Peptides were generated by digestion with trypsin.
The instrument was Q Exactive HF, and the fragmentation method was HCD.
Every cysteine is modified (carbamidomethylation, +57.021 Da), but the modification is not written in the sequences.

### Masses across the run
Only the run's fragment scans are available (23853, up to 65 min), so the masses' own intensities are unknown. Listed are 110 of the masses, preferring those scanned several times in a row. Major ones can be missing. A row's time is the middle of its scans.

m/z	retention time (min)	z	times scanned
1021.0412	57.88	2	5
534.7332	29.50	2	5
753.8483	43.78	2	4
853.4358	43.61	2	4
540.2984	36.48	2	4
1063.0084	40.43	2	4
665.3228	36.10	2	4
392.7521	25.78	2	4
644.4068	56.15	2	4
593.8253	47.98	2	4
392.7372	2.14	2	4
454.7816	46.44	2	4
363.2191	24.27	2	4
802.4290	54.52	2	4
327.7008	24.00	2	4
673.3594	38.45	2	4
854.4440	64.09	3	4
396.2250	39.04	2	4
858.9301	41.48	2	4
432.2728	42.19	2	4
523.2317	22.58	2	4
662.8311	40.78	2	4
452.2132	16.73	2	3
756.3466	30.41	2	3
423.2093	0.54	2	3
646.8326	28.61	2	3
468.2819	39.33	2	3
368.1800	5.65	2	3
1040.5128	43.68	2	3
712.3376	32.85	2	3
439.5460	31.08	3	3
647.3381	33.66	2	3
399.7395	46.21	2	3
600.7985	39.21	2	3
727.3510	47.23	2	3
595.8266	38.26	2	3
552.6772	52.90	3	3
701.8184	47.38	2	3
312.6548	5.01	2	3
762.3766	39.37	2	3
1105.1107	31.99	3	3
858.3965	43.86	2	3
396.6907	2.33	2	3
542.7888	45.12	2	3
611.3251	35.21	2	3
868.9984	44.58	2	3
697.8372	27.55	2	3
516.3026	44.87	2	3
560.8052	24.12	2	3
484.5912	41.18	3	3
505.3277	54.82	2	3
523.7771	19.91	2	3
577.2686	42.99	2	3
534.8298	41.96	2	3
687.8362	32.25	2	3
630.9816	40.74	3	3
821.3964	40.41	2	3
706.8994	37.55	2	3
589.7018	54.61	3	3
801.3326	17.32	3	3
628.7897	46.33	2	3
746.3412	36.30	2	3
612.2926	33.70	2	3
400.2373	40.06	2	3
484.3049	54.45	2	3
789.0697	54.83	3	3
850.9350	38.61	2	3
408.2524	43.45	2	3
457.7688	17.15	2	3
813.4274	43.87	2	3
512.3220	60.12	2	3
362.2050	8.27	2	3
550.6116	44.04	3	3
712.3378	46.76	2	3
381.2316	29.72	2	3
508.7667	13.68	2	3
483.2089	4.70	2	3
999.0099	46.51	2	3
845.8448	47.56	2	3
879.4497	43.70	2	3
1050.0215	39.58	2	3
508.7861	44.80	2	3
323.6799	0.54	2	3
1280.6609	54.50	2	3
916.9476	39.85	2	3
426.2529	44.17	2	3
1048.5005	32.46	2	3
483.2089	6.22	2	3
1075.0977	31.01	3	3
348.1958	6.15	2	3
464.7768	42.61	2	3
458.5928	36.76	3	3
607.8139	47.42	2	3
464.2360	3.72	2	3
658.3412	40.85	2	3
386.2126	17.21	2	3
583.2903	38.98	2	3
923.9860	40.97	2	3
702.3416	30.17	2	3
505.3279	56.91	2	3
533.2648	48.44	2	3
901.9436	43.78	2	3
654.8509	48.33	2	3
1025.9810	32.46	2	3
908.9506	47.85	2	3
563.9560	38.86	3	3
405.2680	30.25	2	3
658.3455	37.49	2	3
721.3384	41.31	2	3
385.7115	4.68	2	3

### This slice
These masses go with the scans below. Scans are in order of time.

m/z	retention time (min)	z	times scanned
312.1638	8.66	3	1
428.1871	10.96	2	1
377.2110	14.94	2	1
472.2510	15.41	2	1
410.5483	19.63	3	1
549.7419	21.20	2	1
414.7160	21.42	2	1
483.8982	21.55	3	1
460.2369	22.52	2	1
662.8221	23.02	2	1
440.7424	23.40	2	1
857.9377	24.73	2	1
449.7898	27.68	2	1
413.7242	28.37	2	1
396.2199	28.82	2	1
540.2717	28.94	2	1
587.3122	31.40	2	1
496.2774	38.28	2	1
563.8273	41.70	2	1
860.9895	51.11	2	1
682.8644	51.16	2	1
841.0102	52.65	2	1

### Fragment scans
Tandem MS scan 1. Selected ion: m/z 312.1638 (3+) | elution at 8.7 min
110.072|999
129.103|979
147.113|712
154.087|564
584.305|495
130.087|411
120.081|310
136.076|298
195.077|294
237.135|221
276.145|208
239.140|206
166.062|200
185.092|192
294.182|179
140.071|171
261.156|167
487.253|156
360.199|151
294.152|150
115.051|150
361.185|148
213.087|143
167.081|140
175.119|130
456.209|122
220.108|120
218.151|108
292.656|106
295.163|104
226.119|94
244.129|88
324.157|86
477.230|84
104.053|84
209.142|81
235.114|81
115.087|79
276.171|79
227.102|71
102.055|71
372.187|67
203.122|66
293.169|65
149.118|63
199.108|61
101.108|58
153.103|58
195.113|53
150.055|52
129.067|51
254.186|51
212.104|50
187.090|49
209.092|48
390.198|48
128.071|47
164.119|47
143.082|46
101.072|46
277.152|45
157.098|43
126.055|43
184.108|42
Annotation: y1 +K = 147.11, y2 +N = 261.16, y3 +E = 390.20, y4 +P = 487.25, y4 2+ = 244.13, y5 +P = 584.31, y5 2+ = 292.66, y6 2+ +H = 361.19, b2 +GG = 115.05, y1-H2O = 129.10, y1-NH3 = 130.09, y3-H2O = 372.19, y3-NH3 2+ = 187.09, int PPE = 324.16, K immonium = 101.11, E immonium = 102.06, H immonium = 110.07
Rank 1: GGVHPPENK (firm)

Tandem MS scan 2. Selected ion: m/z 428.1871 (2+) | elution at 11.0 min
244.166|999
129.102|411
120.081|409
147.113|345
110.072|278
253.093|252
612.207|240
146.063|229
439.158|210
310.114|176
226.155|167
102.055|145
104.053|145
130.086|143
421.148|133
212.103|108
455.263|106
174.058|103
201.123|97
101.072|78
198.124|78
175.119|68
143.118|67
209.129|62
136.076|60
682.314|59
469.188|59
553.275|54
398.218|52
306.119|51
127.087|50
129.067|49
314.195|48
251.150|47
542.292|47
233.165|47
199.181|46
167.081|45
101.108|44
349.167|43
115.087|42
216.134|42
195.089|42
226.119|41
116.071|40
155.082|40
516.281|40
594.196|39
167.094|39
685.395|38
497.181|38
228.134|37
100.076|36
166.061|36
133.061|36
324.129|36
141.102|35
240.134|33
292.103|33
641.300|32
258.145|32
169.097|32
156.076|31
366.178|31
Annotation: y1 +K = 147.11, y2 +P = 244.17, y5 +GHD = 553.28, y6 +E = 682.31, b1 +[+42.0106]-M = 174.06, b4 +EGH = 497.18, b5 +D = 612.21, y1-H2O = 129.10, y1-NH3 = 130.09, y2-H2O = 226.16, b5-H2O = 594.20, a1 = 146.06, a4 = 469.19, int EGH-H2O = 306.12, int GHD = 310.11, int EGH = 324.13, int EGHD = 439.16, K immonium = 101.11, E immonium = 102.06, M immonium = 104.05, H immonium = 110.07
Rank 1: [+42.0106]-MEGHDPK (firm)

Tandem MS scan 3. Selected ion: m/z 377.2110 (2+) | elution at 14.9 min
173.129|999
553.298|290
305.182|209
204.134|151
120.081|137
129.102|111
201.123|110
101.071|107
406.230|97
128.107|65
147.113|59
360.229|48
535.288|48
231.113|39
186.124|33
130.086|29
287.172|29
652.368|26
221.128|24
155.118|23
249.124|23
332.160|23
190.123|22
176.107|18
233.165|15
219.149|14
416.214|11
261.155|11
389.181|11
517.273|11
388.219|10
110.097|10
Annotation: y1 +K = 147.11, y2 +G = 204.13, y3 +T = 305.18, y4 +T = 406.23, y5 +F = 553.30, y6 +V = 652.37, b2 +TV = 201.12, y1-H2O = 129.10, y1-NH3 = 130.09, y2-H2O = 186.12, y3-H2O = 287.17, y4-H2O = 388.22, y5-H2O = 535.29, a2 = 173.13, int FT-CO = 221.13, int FT-H2O = 231.11, int FT = 249.12, F immonium = 120.08
Rank 1: TVFTTGK (firm)

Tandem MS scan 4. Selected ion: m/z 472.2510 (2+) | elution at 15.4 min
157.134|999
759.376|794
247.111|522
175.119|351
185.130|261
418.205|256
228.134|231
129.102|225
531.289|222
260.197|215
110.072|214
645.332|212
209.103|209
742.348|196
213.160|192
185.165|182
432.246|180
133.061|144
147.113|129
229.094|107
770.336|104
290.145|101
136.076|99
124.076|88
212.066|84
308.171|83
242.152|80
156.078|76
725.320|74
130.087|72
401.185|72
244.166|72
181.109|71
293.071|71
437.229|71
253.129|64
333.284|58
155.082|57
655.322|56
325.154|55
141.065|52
Annotation: y1 +R = 175.12, y2 +D = 290.15, y3 +Q = 418.21, y4 +L = 531.29, y5 +N = 645.33, y6 +N = 759.38, b2 +AL = 185.13, y6-NH3 = 742.35, a2 = 157.13, int LN = 228.13, int NN = 229.09, int LQ = 242.15
Rank 1: ALNNLQDR (firm)

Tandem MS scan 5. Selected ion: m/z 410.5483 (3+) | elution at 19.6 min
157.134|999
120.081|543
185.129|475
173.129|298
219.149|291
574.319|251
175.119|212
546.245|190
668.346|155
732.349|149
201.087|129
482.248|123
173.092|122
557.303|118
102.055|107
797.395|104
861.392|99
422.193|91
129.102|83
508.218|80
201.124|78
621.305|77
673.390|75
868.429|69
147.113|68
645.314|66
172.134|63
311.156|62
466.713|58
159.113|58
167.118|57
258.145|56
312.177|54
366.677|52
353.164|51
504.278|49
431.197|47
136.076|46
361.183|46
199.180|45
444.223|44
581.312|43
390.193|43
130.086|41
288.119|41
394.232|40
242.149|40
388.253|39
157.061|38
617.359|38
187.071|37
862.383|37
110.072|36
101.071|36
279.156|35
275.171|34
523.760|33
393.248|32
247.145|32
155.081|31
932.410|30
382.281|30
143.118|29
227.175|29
Annotation: y1 +R = 175.12, y2 +H = 312.18, y4 +SM[+15.9949] = 546.25, y5 +V = 645.31, y6 +S = 732.35, y6 2+ = 366.68, y7 +E = 861.39, y7 2+ = 431.20, y8 2+ +A = 466.71, b2 +AI = 185.13, y4-CH4SO = 482.25, y5-CH4SO = 581.31, y6-CH4SO = 668.35, y7-CH4SO = 797.40, y7-H2O 2+ = 422.19, y8-CH4SO = 868.43, b2-H2O = 167.12, a2 = 157.13, int AES = 288.12, E immonium = 102.06, H immonium = 110.07
Rank 1: AILAESVSM[+15.9949]HR (firm)

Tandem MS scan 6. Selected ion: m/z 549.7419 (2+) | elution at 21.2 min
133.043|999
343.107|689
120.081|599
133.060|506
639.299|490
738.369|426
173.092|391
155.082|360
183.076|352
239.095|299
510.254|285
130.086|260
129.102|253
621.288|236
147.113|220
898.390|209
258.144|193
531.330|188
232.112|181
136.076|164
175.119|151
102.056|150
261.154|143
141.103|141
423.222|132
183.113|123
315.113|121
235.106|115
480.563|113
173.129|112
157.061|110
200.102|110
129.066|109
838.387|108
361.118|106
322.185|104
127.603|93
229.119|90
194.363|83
Annotation: y1 +K = 147.11, y3 +FE = 423.22, y4 +S = 510.25, y5 +E = 639.30, y6 +V = 738.37, y7 +C = 898.39, b3 +EAC = 361.12, y1-H2O = 129.10, y1-NH3 = 130.09, y2-H2O = 258.14, y5-H2O = 621.29, b2-H2O = 183.08, b3-H2O = 343.11, a1 = 102.06, a2 = 173.09, int VE = 229.12, int SF = 235.11, F immonium = 120.08, C(cam) immonium = 133.04
Rank 1: EACVESFEK (firm)

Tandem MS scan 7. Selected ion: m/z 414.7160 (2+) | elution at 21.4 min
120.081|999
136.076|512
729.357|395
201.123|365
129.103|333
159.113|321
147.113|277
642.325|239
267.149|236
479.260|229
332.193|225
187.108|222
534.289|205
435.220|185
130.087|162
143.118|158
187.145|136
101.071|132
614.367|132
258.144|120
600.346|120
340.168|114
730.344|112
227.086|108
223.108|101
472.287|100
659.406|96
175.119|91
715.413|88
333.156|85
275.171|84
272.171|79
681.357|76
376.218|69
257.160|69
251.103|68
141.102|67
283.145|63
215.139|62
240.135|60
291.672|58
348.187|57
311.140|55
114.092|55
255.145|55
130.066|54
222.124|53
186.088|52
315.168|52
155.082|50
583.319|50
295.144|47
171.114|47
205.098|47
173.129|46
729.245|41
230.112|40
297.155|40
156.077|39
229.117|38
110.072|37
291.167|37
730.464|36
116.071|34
Annotation: y1 +K = 147.11, y2 +Q = 275.17, y3 +G = 332.19, y5 +TT = 534.29, y6 +F = 681.36, b2 +FF = 295.14, y1-H2O = 129.10, y1-NH3 = 130.09, y2-H2O = 257.16, y2-NH3 = 258.14, y3-NH3 = 315.17, a2 = 267.15, Q immonium = 101.07, F immonium = 120.08
Rank 1: FFTTGQK (fair) / FFVSGGSK (speculative)
More than one peptide fits the precursor and some of the fragments.

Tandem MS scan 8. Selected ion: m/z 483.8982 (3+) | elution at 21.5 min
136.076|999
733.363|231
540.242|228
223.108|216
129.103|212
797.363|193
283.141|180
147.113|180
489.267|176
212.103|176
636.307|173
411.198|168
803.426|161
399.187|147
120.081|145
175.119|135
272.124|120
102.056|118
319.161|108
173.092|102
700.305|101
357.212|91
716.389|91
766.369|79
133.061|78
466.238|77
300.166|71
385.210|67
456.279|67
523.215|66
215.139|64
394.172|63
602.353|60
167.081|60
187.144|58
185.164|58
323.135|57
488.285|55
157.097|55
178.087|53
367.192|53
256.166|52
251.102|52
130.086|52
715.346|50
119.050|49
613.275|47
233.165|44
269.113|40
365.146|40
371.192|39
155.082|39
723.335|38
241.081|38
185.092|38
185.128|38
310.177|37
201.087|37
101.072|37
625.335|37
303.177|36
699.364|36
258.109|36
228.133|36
Annotation: y1 +R = 175.12, y2 +Q = 303.18, y3 +Y = 466.24, y4 +M[+15.9949] = 613.28, y5 +S = 700.31, y6 +P = 797.36, y6 2+ = 399.19, b2 +PN = 212.10, b3 +A = 283.14, b4 +Q = 411.20, b5 +E = 540.24, y6-CH4SO = 733.36, b4-NH3 = 394.17, b5-NH3 = 523.22, b6-NH3 = 636.31, int PS-CO = 157.10, int PS-H2O = 167.08, int PS = 185.09, int QE = 258.11, int QEL = 371.19, Q immonium = 101.07, E immonium = 102.06, Y immonium = 136.08
Rank 1: PNAQELPSM[+15.9949]YQR (firm)

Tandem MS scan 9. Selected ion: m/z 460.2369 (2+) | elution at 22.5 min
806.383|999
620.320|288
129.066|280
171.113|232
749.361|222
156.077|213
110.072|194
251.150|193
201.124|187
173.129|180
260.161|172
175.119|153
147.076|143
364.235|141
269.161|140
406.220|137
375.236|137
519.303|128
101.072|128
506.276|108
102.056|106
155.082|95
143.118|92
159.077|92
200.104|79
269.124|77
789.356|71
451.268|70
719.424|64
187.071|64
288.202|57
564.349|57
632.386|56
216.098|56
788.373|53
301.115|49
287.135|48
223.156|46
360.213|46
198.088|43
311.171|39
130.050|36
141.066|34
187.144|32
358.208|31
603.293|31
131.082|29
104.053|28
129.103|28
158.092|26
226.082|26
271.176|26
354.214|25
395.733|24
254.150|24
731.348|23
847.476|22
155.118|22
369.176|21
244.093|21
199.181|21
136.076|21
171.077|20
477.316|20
Annotation: y1 +R = 175.12, y2 +L = 288.20, y3 +S = 375.24, y4 +M = 506.28, y5 +N = 620.32, y6 +E = 749.36, y7 +G = 806.38, b2 +IG = 171.11, y1-NH3 = 158.09, y2-NH3 = 271.18, y3-NH3 = 358.21, y5-NH3 = 603.29, y6-H2O = 731.35, y7-H2O = 788.37, y7-NH3 = 789.36, a2 = 143.12, int GE-CO = 159.08, int SL-CO = 173.13, int GE = 187.07, int SL = 201.12, int EN-CO = 216.10, int EN-H2O = 226.08, int EN = 244.09, int GEN = 301.12, E immonium = 102.06, M immonium = 104.05
Rank 1: IGENMSLR (firm)

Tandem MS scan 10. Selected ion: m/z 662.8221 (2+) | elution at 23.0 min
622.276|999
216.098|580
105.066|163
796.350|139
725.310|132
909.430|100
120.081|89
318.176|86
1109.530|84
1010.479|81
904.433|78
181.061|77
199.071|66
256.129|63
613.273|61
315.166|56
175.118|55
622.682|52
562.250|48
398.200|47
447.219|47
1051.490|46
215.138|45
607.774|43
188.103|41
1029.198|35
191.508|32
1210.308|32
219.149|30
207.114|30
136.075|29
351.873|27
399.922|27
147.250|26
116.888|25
Annotation: y3 +NGK = 318.18, y4 +E = 447.22, y5 +D = 562.25, y6 +Y = 725.31, y7 +A = 796.35, y8 +L = 909.43, y9 +T = 1010.48, b2 +SQ = 216.10, b3 +V = 315.17, b2-NH3 = 199.07, b4-H2O = 398.20, a2 = 188.10, int TL = 215.14, Y immonium = 136.08
Rank 1: SQVTLAYDENGK (firm)

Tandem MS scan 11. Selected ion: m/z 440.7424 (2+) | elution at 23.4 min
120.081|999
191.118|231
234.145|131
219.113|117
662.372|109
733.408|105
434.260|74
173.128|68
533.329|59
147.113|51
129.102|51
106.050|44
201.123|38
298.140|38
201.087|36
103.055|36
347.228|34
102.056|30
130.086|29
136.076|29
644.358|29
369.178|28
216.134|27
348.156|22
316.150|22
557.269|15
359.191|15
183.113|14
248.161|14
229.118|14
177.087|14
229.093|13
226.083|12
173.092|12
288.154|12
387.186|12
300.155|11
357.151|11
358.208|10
Annotation: y1 +K = 147.11, y2 +S = 234.15, y3 +I = 347.23, y4 +S = 434.26, y5 +V = 533.33, y6 +E = 662.37, y7 +A = 733.41, b2 +FA = 219.11, b3 +E = 348.16, y1-H2O = 129.10, y1-NH3 = 130.09, y2-H2O = 216.13, y6-H2O = 644.36, a2 = 191.12, int AE-CO = 173.09, int SI-CO = 173.13, int SI-H2O = 183.11, int AE = 201.09, int SI = 201.12, int EV = 229.12, int SIS = 288.15, int EVS-H2O = 298.14, int AEV = 300.16, int EVS = 316.15, int AEVS = 387.19, E immonium = 102.06, F immonium = 120.08
Rank 1: FAEVSISK (firm)

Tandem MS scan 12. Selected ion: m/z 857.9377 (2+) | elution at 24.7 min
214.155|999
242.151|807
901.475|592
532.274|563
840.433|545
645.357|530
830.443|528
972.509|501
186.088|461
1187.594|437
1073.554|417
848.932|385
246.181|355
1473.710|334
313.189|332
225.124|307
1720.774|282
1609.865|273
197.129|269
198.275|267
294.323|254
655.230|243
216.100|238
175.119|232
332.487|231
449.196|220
Annotation: y2 +VK = 246.18, y5 +GND = 532.27, y6 +I = 645.36, y8 +GQ = 830.44, y9 +A = 901.48, y10 +A = 972.51, y11 +T = 1073.55, y12 +N = 1187.59, y15 +ANT = 1473.71, b2 +QL = 242.15, b3 +A = 313.19, b2-NH3 = 225.12, a2 = 214.16, p-H2O 2+ = 848.93, int AN = 186.09, int NT = 216.10
Rank 1: QLANTNTAAGQIGNDVK (firm)

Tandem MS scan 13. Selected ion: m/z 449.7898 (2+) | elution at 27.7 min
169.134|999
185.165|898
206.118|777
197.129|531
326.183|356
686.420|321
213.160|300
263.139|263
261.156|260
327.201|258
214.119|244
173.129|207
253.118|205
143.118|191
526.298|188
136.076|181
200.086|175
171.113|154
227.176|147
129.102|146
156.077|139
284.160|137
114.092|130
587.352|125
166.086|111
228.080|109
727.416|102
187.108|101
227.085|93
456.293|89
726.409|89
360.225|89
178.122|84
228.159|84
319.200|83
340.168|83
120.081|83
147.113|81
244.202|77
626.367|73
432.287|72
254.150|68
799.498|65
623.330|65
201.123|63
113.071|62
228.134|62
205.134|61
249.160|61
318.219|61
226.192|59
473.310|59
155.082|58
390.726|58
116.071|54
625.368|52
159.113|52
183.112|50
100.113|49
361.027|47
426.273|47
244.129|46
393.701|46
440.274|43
Annotation: y1 +K = 147.11, y2 +N = 261.16, y3 +V = 360.23, y4 +L = 473.31, y5 +N = 587.35, y6 +V = 686.42, y7 +I = 799.50, b2 +VI = 213.16, b4 +VN = 426.27, y1-H2O = 129.10, y2-NH3 = 244.13, a2 = 185.17, int IVN = 327.20
Rank 1: VIVNLVNK (firm)

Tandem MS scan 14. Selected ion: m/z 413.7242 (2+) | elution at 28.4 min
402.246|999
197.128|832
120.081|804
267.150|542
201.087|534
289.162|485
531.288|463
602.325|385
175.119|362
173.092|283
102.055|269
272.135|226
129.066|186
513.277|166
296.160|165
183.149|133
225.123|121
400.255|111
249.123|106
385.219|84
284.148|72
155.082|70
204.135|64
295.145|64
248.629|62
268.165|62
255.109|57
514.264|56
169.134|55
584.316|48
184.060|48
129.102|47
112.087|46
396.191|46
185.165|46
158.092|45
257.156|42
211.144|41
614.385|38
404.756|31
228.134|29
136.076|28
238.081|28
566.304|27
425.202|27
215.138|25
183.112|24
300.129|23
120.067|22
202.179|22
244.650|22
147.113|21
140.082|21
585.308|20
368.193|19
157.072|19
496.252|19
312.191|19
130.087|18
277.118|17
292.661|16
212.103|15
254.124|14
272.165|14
Annotation: y1 +R = 175.12, y2 +N = 289.16, y3 +I = 402.25, y4 +E = 531.29, y5 +A = 602.33, b2 +[-17.0265]-QI = 225.12, b3 +A = 296.16, b4 +E = 425.20, y1-NH3 = 158.09, y2-NH3 = 272.14, y3-NH3 = 385.22, y4-H2O = 513.28, y4-NH3 = 514.26, y5-H2O = 584.32, y5-H2O 2+ = 292.66, a2 = 197.13, a3 = 268.17, int AE-CO = 173.09, int AE = 201.09, int IN = 228.13, E immonium = 102.06, R-NH3 immonium = 112.09
Rank 1: [-17.0265]-QIAEINR (fair)

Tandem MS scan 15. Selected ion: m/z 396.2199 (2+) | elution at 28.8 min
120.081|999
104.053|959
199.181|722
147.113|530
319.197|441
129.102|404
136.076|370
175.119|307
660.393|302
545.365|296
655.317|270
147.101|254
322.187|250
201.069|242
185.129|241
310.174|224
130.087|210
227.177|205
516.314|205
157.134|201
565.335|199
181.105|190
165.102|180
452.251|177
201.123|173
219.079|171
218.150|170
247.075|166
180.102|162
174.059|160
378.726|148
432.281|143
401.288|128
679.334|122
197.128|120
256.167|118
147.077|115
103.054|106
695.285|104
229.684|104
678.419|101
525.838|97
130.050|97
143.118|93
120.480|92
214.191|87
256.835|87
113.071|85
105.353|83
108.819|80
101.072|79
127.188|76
Annotation: y1 +K = 147.11, y2 +A = 218.15, y3 +T = 319.20, y4 +L = 432.28, y5 +L = 545.37, y6 +D = 660.39, b2 +MD = 247.08, y1-H2O = 129.10, y1-NH3 = 130.09, y2-NH3 = 201.12, y6-NH3 2+ = 322.19, a2 = 219.08, M immonium = 104.05
Rank 1: MDLLTAK (firm)

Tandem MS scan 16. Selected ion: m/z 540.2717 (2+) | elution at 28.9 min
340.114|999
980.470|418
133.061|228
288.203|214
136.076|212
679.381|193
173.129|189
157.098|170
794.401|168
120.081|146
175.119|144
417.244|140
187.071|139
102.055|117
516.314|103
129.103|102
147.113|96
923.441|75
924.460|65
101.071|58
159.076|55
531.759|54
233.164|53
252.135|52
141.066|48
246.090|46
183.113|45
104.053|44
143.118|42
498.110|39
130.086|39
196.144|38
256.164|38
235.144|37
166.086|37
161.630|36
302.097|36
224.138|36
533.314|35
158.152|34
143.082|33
Annotation: y1 +R = 175.12, y2 +I = 288.20, y3 +E = 417.24, y4 +V = 516.31, y5 +Y = 679.38, y6 +D = 794.40, y7 +E = 923.44, y8 +G = 980.47, b2 +VG = 157.10, a2 = 129.10, p-NH3 2+ = 531.76, int GE-CO = 159.08, int GE = 187.07, int GED = 302.10, E immonium = 102.06, Y immonium = 136.08
Rank 1: VGEDYVEIR (firm)

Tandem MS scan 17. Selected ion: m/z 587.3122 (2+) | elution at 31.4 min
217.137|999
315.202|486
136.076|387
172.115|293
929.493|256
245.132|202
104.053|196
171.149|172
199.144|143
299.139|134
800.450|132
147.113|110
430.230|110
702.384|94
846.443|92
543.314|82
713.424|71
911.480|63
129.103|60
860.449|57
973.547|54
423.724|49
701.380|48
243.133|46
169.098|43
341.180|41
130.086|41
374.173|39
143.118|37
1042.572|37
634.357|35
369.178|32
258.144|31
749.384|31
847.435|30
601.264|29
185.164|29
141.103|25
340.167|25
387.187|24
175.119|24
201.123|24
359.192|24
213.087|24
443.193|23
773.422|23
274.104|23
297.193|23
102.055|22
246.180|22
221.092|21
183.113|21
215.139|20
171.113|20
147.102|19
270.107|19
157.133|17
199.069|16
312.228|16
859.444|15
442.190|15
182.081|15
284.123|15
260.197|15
Annotation: y1 +K = 147.11, y3 +PA = 315.20, y4 +D = 430.23, y5 +I = 543.31, y7 +GI = 713.42, y8 +S = 800.45, y9 +E = 929.49, y10 +I = 1042.57, b2 +MI = 245.13, b3 +E = 374.17, y1-H2O = 129.10, y1-NH3 = 130.09, y2-NH3 = 201.12, y3-H2O = 297.19, y9-H2O = 911.48, b4-H2O = 443.19, a2 = 217.14, int PA-CO = 141.10, int GI-CO = 143.12, int PA = 169.10, int GI = 171.11, int DP = 213.09, int IE-CO = 215.14, int IE = 243.13, int SGI = 258.14, int ESG = 274.10, int DPA = 284.12, int IESG = 387.19, E immonium = 102.06, M immonium = 104.05
Rank 1: MIESGIIDPAK (firm)

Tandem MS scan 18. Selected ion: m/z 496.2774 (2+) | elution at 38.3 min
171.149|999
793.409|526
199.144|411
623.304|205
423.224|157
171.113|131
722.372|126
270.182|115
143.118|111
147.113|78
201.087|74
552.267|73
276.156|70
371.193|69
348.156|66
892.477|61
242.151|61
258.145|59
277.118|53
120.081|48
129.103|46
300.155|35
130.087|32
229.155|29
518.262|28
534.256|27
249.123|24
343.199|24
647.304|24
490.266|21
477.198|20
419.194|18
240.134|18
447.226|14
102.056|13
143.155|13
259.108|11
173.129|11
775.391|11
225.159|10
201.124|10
Annotation: y1 +K = 147.11, y2 +E = 276.16, y3 +F = 423.22, y4 +E = 552.27, y5 +A = 623.30, y6 +V = 722.37, y7 +A = 793.41, y8 +V = 892.48, b2 +VV = 199.14, b3 +A = 270.18, y1-H2O = 129.10, y1-NH3 = 130.09, y2-H2O = 258.15, y4-H2O = 534.26, a2 = 171.15, int VA-CO = 143.12, int VA = 171.11, int AE = 201.09, int AVA = 242.15, int EF-CO = 249.12, int EF-H2O = 259.11, int EF = 277.12, int VAE = 300.16, int AEF = 348.16, int AVAE = 371.19, int VAEF = 447.23, int AEFE = 477.20, E immonium = 102.06, F immonium = 120.08
Rank 1: VVAVAEFEK (firm)

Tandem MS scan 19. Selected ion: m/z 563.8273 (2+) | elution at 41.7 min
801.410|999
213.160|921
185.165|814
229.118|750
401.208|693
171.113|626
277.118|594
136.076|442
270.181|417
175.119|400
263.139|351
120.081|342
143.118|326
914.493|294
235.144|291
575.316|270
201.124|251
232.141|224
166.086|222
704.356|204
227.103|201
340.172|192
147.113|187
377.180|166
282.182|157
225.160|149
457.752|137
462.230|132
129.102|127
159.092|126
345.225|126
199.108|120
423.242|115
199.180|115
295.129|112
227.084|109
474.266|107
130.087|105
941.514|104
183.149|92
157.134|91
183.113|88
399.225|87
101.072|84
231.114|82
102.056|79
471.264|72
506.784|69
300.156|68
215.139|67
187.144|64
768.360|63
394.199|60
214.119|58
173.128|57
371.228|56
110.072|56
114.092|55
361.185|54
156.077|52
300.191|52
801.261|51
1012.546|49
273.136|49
Annotation: y1 +R = 175.12, y3 +AD = 361.19, y4 +T = 462.23, y5 +L = 575.32, y6 +E = 704.36, y7 +P = 801.41, y7 2+ = 401.21, y8 +L = 914.49, y8 2+ = 457.75, b2 +LV = 213.16, a2 = 185.17, E immonium = 102.06
Rank 1: LVLPELTADR (firm)

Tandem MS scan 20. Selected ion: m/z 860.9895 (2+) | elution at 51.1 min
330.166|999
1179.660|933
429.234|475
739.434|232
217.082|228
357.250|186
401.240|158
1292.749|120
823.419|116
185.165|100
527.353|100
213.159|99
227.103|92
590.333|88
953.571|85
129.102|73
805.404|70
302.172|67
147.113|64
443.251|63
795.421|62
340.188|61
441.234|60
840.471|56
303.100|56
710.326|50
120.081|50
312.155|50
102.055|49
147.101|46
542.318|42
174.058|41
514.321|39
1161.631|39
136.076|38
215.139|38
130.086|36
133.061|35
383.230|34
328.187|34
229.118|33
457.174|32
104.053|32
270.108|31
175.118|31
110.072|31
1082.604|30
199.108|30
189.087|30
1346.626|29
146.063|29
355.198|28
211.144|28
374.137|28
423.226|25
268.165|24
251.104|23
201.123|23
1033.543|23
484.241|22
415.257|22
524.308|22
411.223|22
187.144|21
Annotation: y1 +K = 147.11, y3 +PL = 357.25, y5 +GL = 527.35, y7 +PD = 739.43, y9 +LT = 953.57, y10 +E = 1082.60, y11 +P = 1179.66, y11 2+ = 590.33, y12 +I = 1292.75, b2 +TD = 217.08, b3 +L = 330.17, b4 +V = 429.23, b5 +I = 542.32, y1-H2O = 129.10, y1-NH3 = 130.09, b3-H2O = 312.16, b4-H2O = 411.22, b5-H2O = 524.31, a2 = 189.09, a3 = 302.17, a4 = 401.24, a5 = 514.32, int LV-CO = 185.17, int LT-CO = 187.14, int TP = 199.11, int DL-CO = 201.12, int IP = 211.14, int LV = 213.16, int LT = 215.14, int PE = 227.10, int DL = 229.12, int GLP = 268.17, int PDG = 270.11, int DLV = 328.19, int IPE = 340.19, int PELT = 441.23, E immonium = 102.06
Rank 1: TDLVIPELTPDGLPLK (firm)

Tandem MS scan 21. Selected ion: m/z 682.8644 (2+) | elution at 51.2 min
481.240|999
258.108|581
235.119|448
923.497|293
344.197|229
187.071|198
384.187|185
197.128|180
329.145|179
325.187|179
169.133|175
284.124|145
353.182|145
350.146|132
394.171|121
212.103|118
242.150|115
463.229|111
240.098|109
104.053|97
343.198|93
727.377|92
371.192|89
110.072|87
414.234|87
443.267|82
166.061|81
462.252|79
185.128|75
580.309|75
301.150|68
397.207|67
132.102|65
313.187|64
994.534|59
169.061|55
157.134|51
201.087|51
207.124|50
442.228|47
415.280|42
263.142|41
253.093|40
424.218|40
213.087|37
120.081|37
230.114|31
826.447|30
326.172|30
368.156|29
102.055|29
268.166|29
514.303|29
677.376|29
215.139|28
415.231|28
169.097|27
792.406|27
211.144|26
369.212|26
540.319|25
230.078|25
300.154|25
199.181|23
Annotation: y1 +L = 132.10, y3 +HD = 384.19, y4 +P = 481.24, y5 +V = 580.31, y6 +F = 727.38, y7 +V = 826.45, y8 +P = 923.50, y8 2+ = 462.25, y9 +A = 994.53, b2 +EG = 187.07, b3 +A = 258.11, b4 +L = 371.19, b5 +A = 442.23, y4-H2O = 463.23, b2-H2O = 169.06, b3-H2O = 240.10, b4-H2O = 353.18, b5-H2O = 424.22, a1 = 102.06, a3 = 230.11, a4 = 343.20, a5 = 414.23, int AL-CO = 157.13, int AP = 169.10, int PV-CO = 169.13, int AL = 185.13, int PV = 197.13, int PH-CO = 207.12, int PH = 235.12, int GAL = 242.15, int HD = 253.09, int APV = 268.17, int GALA = 313.19, int PVF = 344.20, int PHD = 350.15, int APVF = 415.23, int PVFV = 443.27, int PVFVP = 540.32, int PVFVPH = 677.38, H immonium = 110.07, F immonium = 120.08
Rank 1: EGALAPVFVPHDL (firm)

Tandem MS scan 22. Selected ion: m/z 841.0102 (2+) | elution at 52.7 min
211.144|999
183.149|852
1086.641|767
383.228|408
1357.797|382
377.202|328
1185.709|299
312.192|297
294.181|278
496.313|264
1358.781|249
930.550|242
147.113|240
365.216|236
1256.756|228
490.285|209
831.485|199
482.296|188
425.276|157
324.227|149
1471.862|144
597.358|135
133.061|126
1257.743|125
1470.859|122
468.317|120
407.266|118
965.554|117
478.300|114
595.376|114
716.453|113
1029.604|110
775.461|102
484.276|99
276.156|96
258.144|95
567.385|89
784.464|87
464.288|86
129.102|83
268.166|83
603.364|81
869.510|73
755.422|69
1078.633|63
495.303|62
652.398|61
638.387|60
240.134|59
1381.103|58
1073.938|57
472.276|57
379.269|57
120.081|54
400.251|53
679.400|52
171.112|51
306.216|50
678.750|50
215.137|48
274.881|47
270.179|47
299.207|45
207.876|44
Annotation: y1 +K = 147.11, y2 +E = 276.16, y3 +T = 377.20, y4 +I = 490.29, y5 +I = 603.36, y6 +L = 716.45, y7 +D = 831.49, y8 +V = 930.55, y9 +V = 1029.60, y10 +G = 1086.64, y11 +V = 1185.71, y12 +A = 1256.76, y13 +T = 1357.80, y13 2+ = 679.40, y14 +L = 1470.86, y15 2+ +P = 784.46, b2 +LP = 211.14, b3 +L = 324.23, b4 +T = 425.28, b5 +A = 496.31, b6 +V = 595.38, b7 +G = 652.40, b10 +VVD = 965.55, b11 +L = 1078.63, y1-H2O = 129.10, y2-H2O = 258.14, y4-H2O = 472.28, y15-H2O 2+ = 775.46, b3-H2O = 306.22, b4-H2O = 407.27, b5-H2O = 478.30, a2 = 183.15, a5 = 468.32, a6 = 567.39, int AV = 171.11, int LT = 215.14, int PLT-H2O = 294.18, int PLT = 312.19, int PLTA = 383.23, int PLTAV = 482.30, y14 iso1 = 1471.86
Rank 1: LPLTAVGVVDLIITEK (firm)

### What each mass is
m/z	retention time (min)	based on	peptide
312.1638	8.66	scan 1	GGVHPPENK
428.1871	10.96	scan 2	[+42.0106]-MEGHDPK
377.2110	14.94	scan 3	TVFTTGK
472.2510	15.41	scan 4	ALNNLQDR
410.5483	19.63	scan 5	AILAESVSM[+15.9949]HR
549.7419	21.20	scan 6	EACVESFEK
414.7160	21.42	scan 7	FFTTGQK (uncertain)
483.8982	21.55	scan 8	PNAQELPSM[+15.9949]YQR
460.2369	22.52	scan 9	IGENMSLR
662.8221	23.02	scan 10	SQVTLAYDENGK
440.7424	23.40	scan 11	FAEVSISK
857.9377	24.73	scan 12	QLANTNTAAGQIGNDVK
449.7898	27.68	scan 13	VIVNLVNK
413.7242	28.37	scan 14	[-17.0265]-QIAEINR (uncertain)
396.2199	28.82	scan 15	MDLLTAK
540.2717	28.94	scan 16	VGEDYVEIR
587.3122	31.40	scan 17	MIESGIIDPAK
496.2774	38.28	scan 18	VVAVAEFEK
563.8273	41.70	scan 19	LVLPELTADR
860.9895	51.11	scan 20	TDLVIPELTPDGLPLK
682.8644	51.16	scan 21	EGALAPVFVPHDL
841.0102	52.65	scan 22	LPLTAVGVVDLIITEK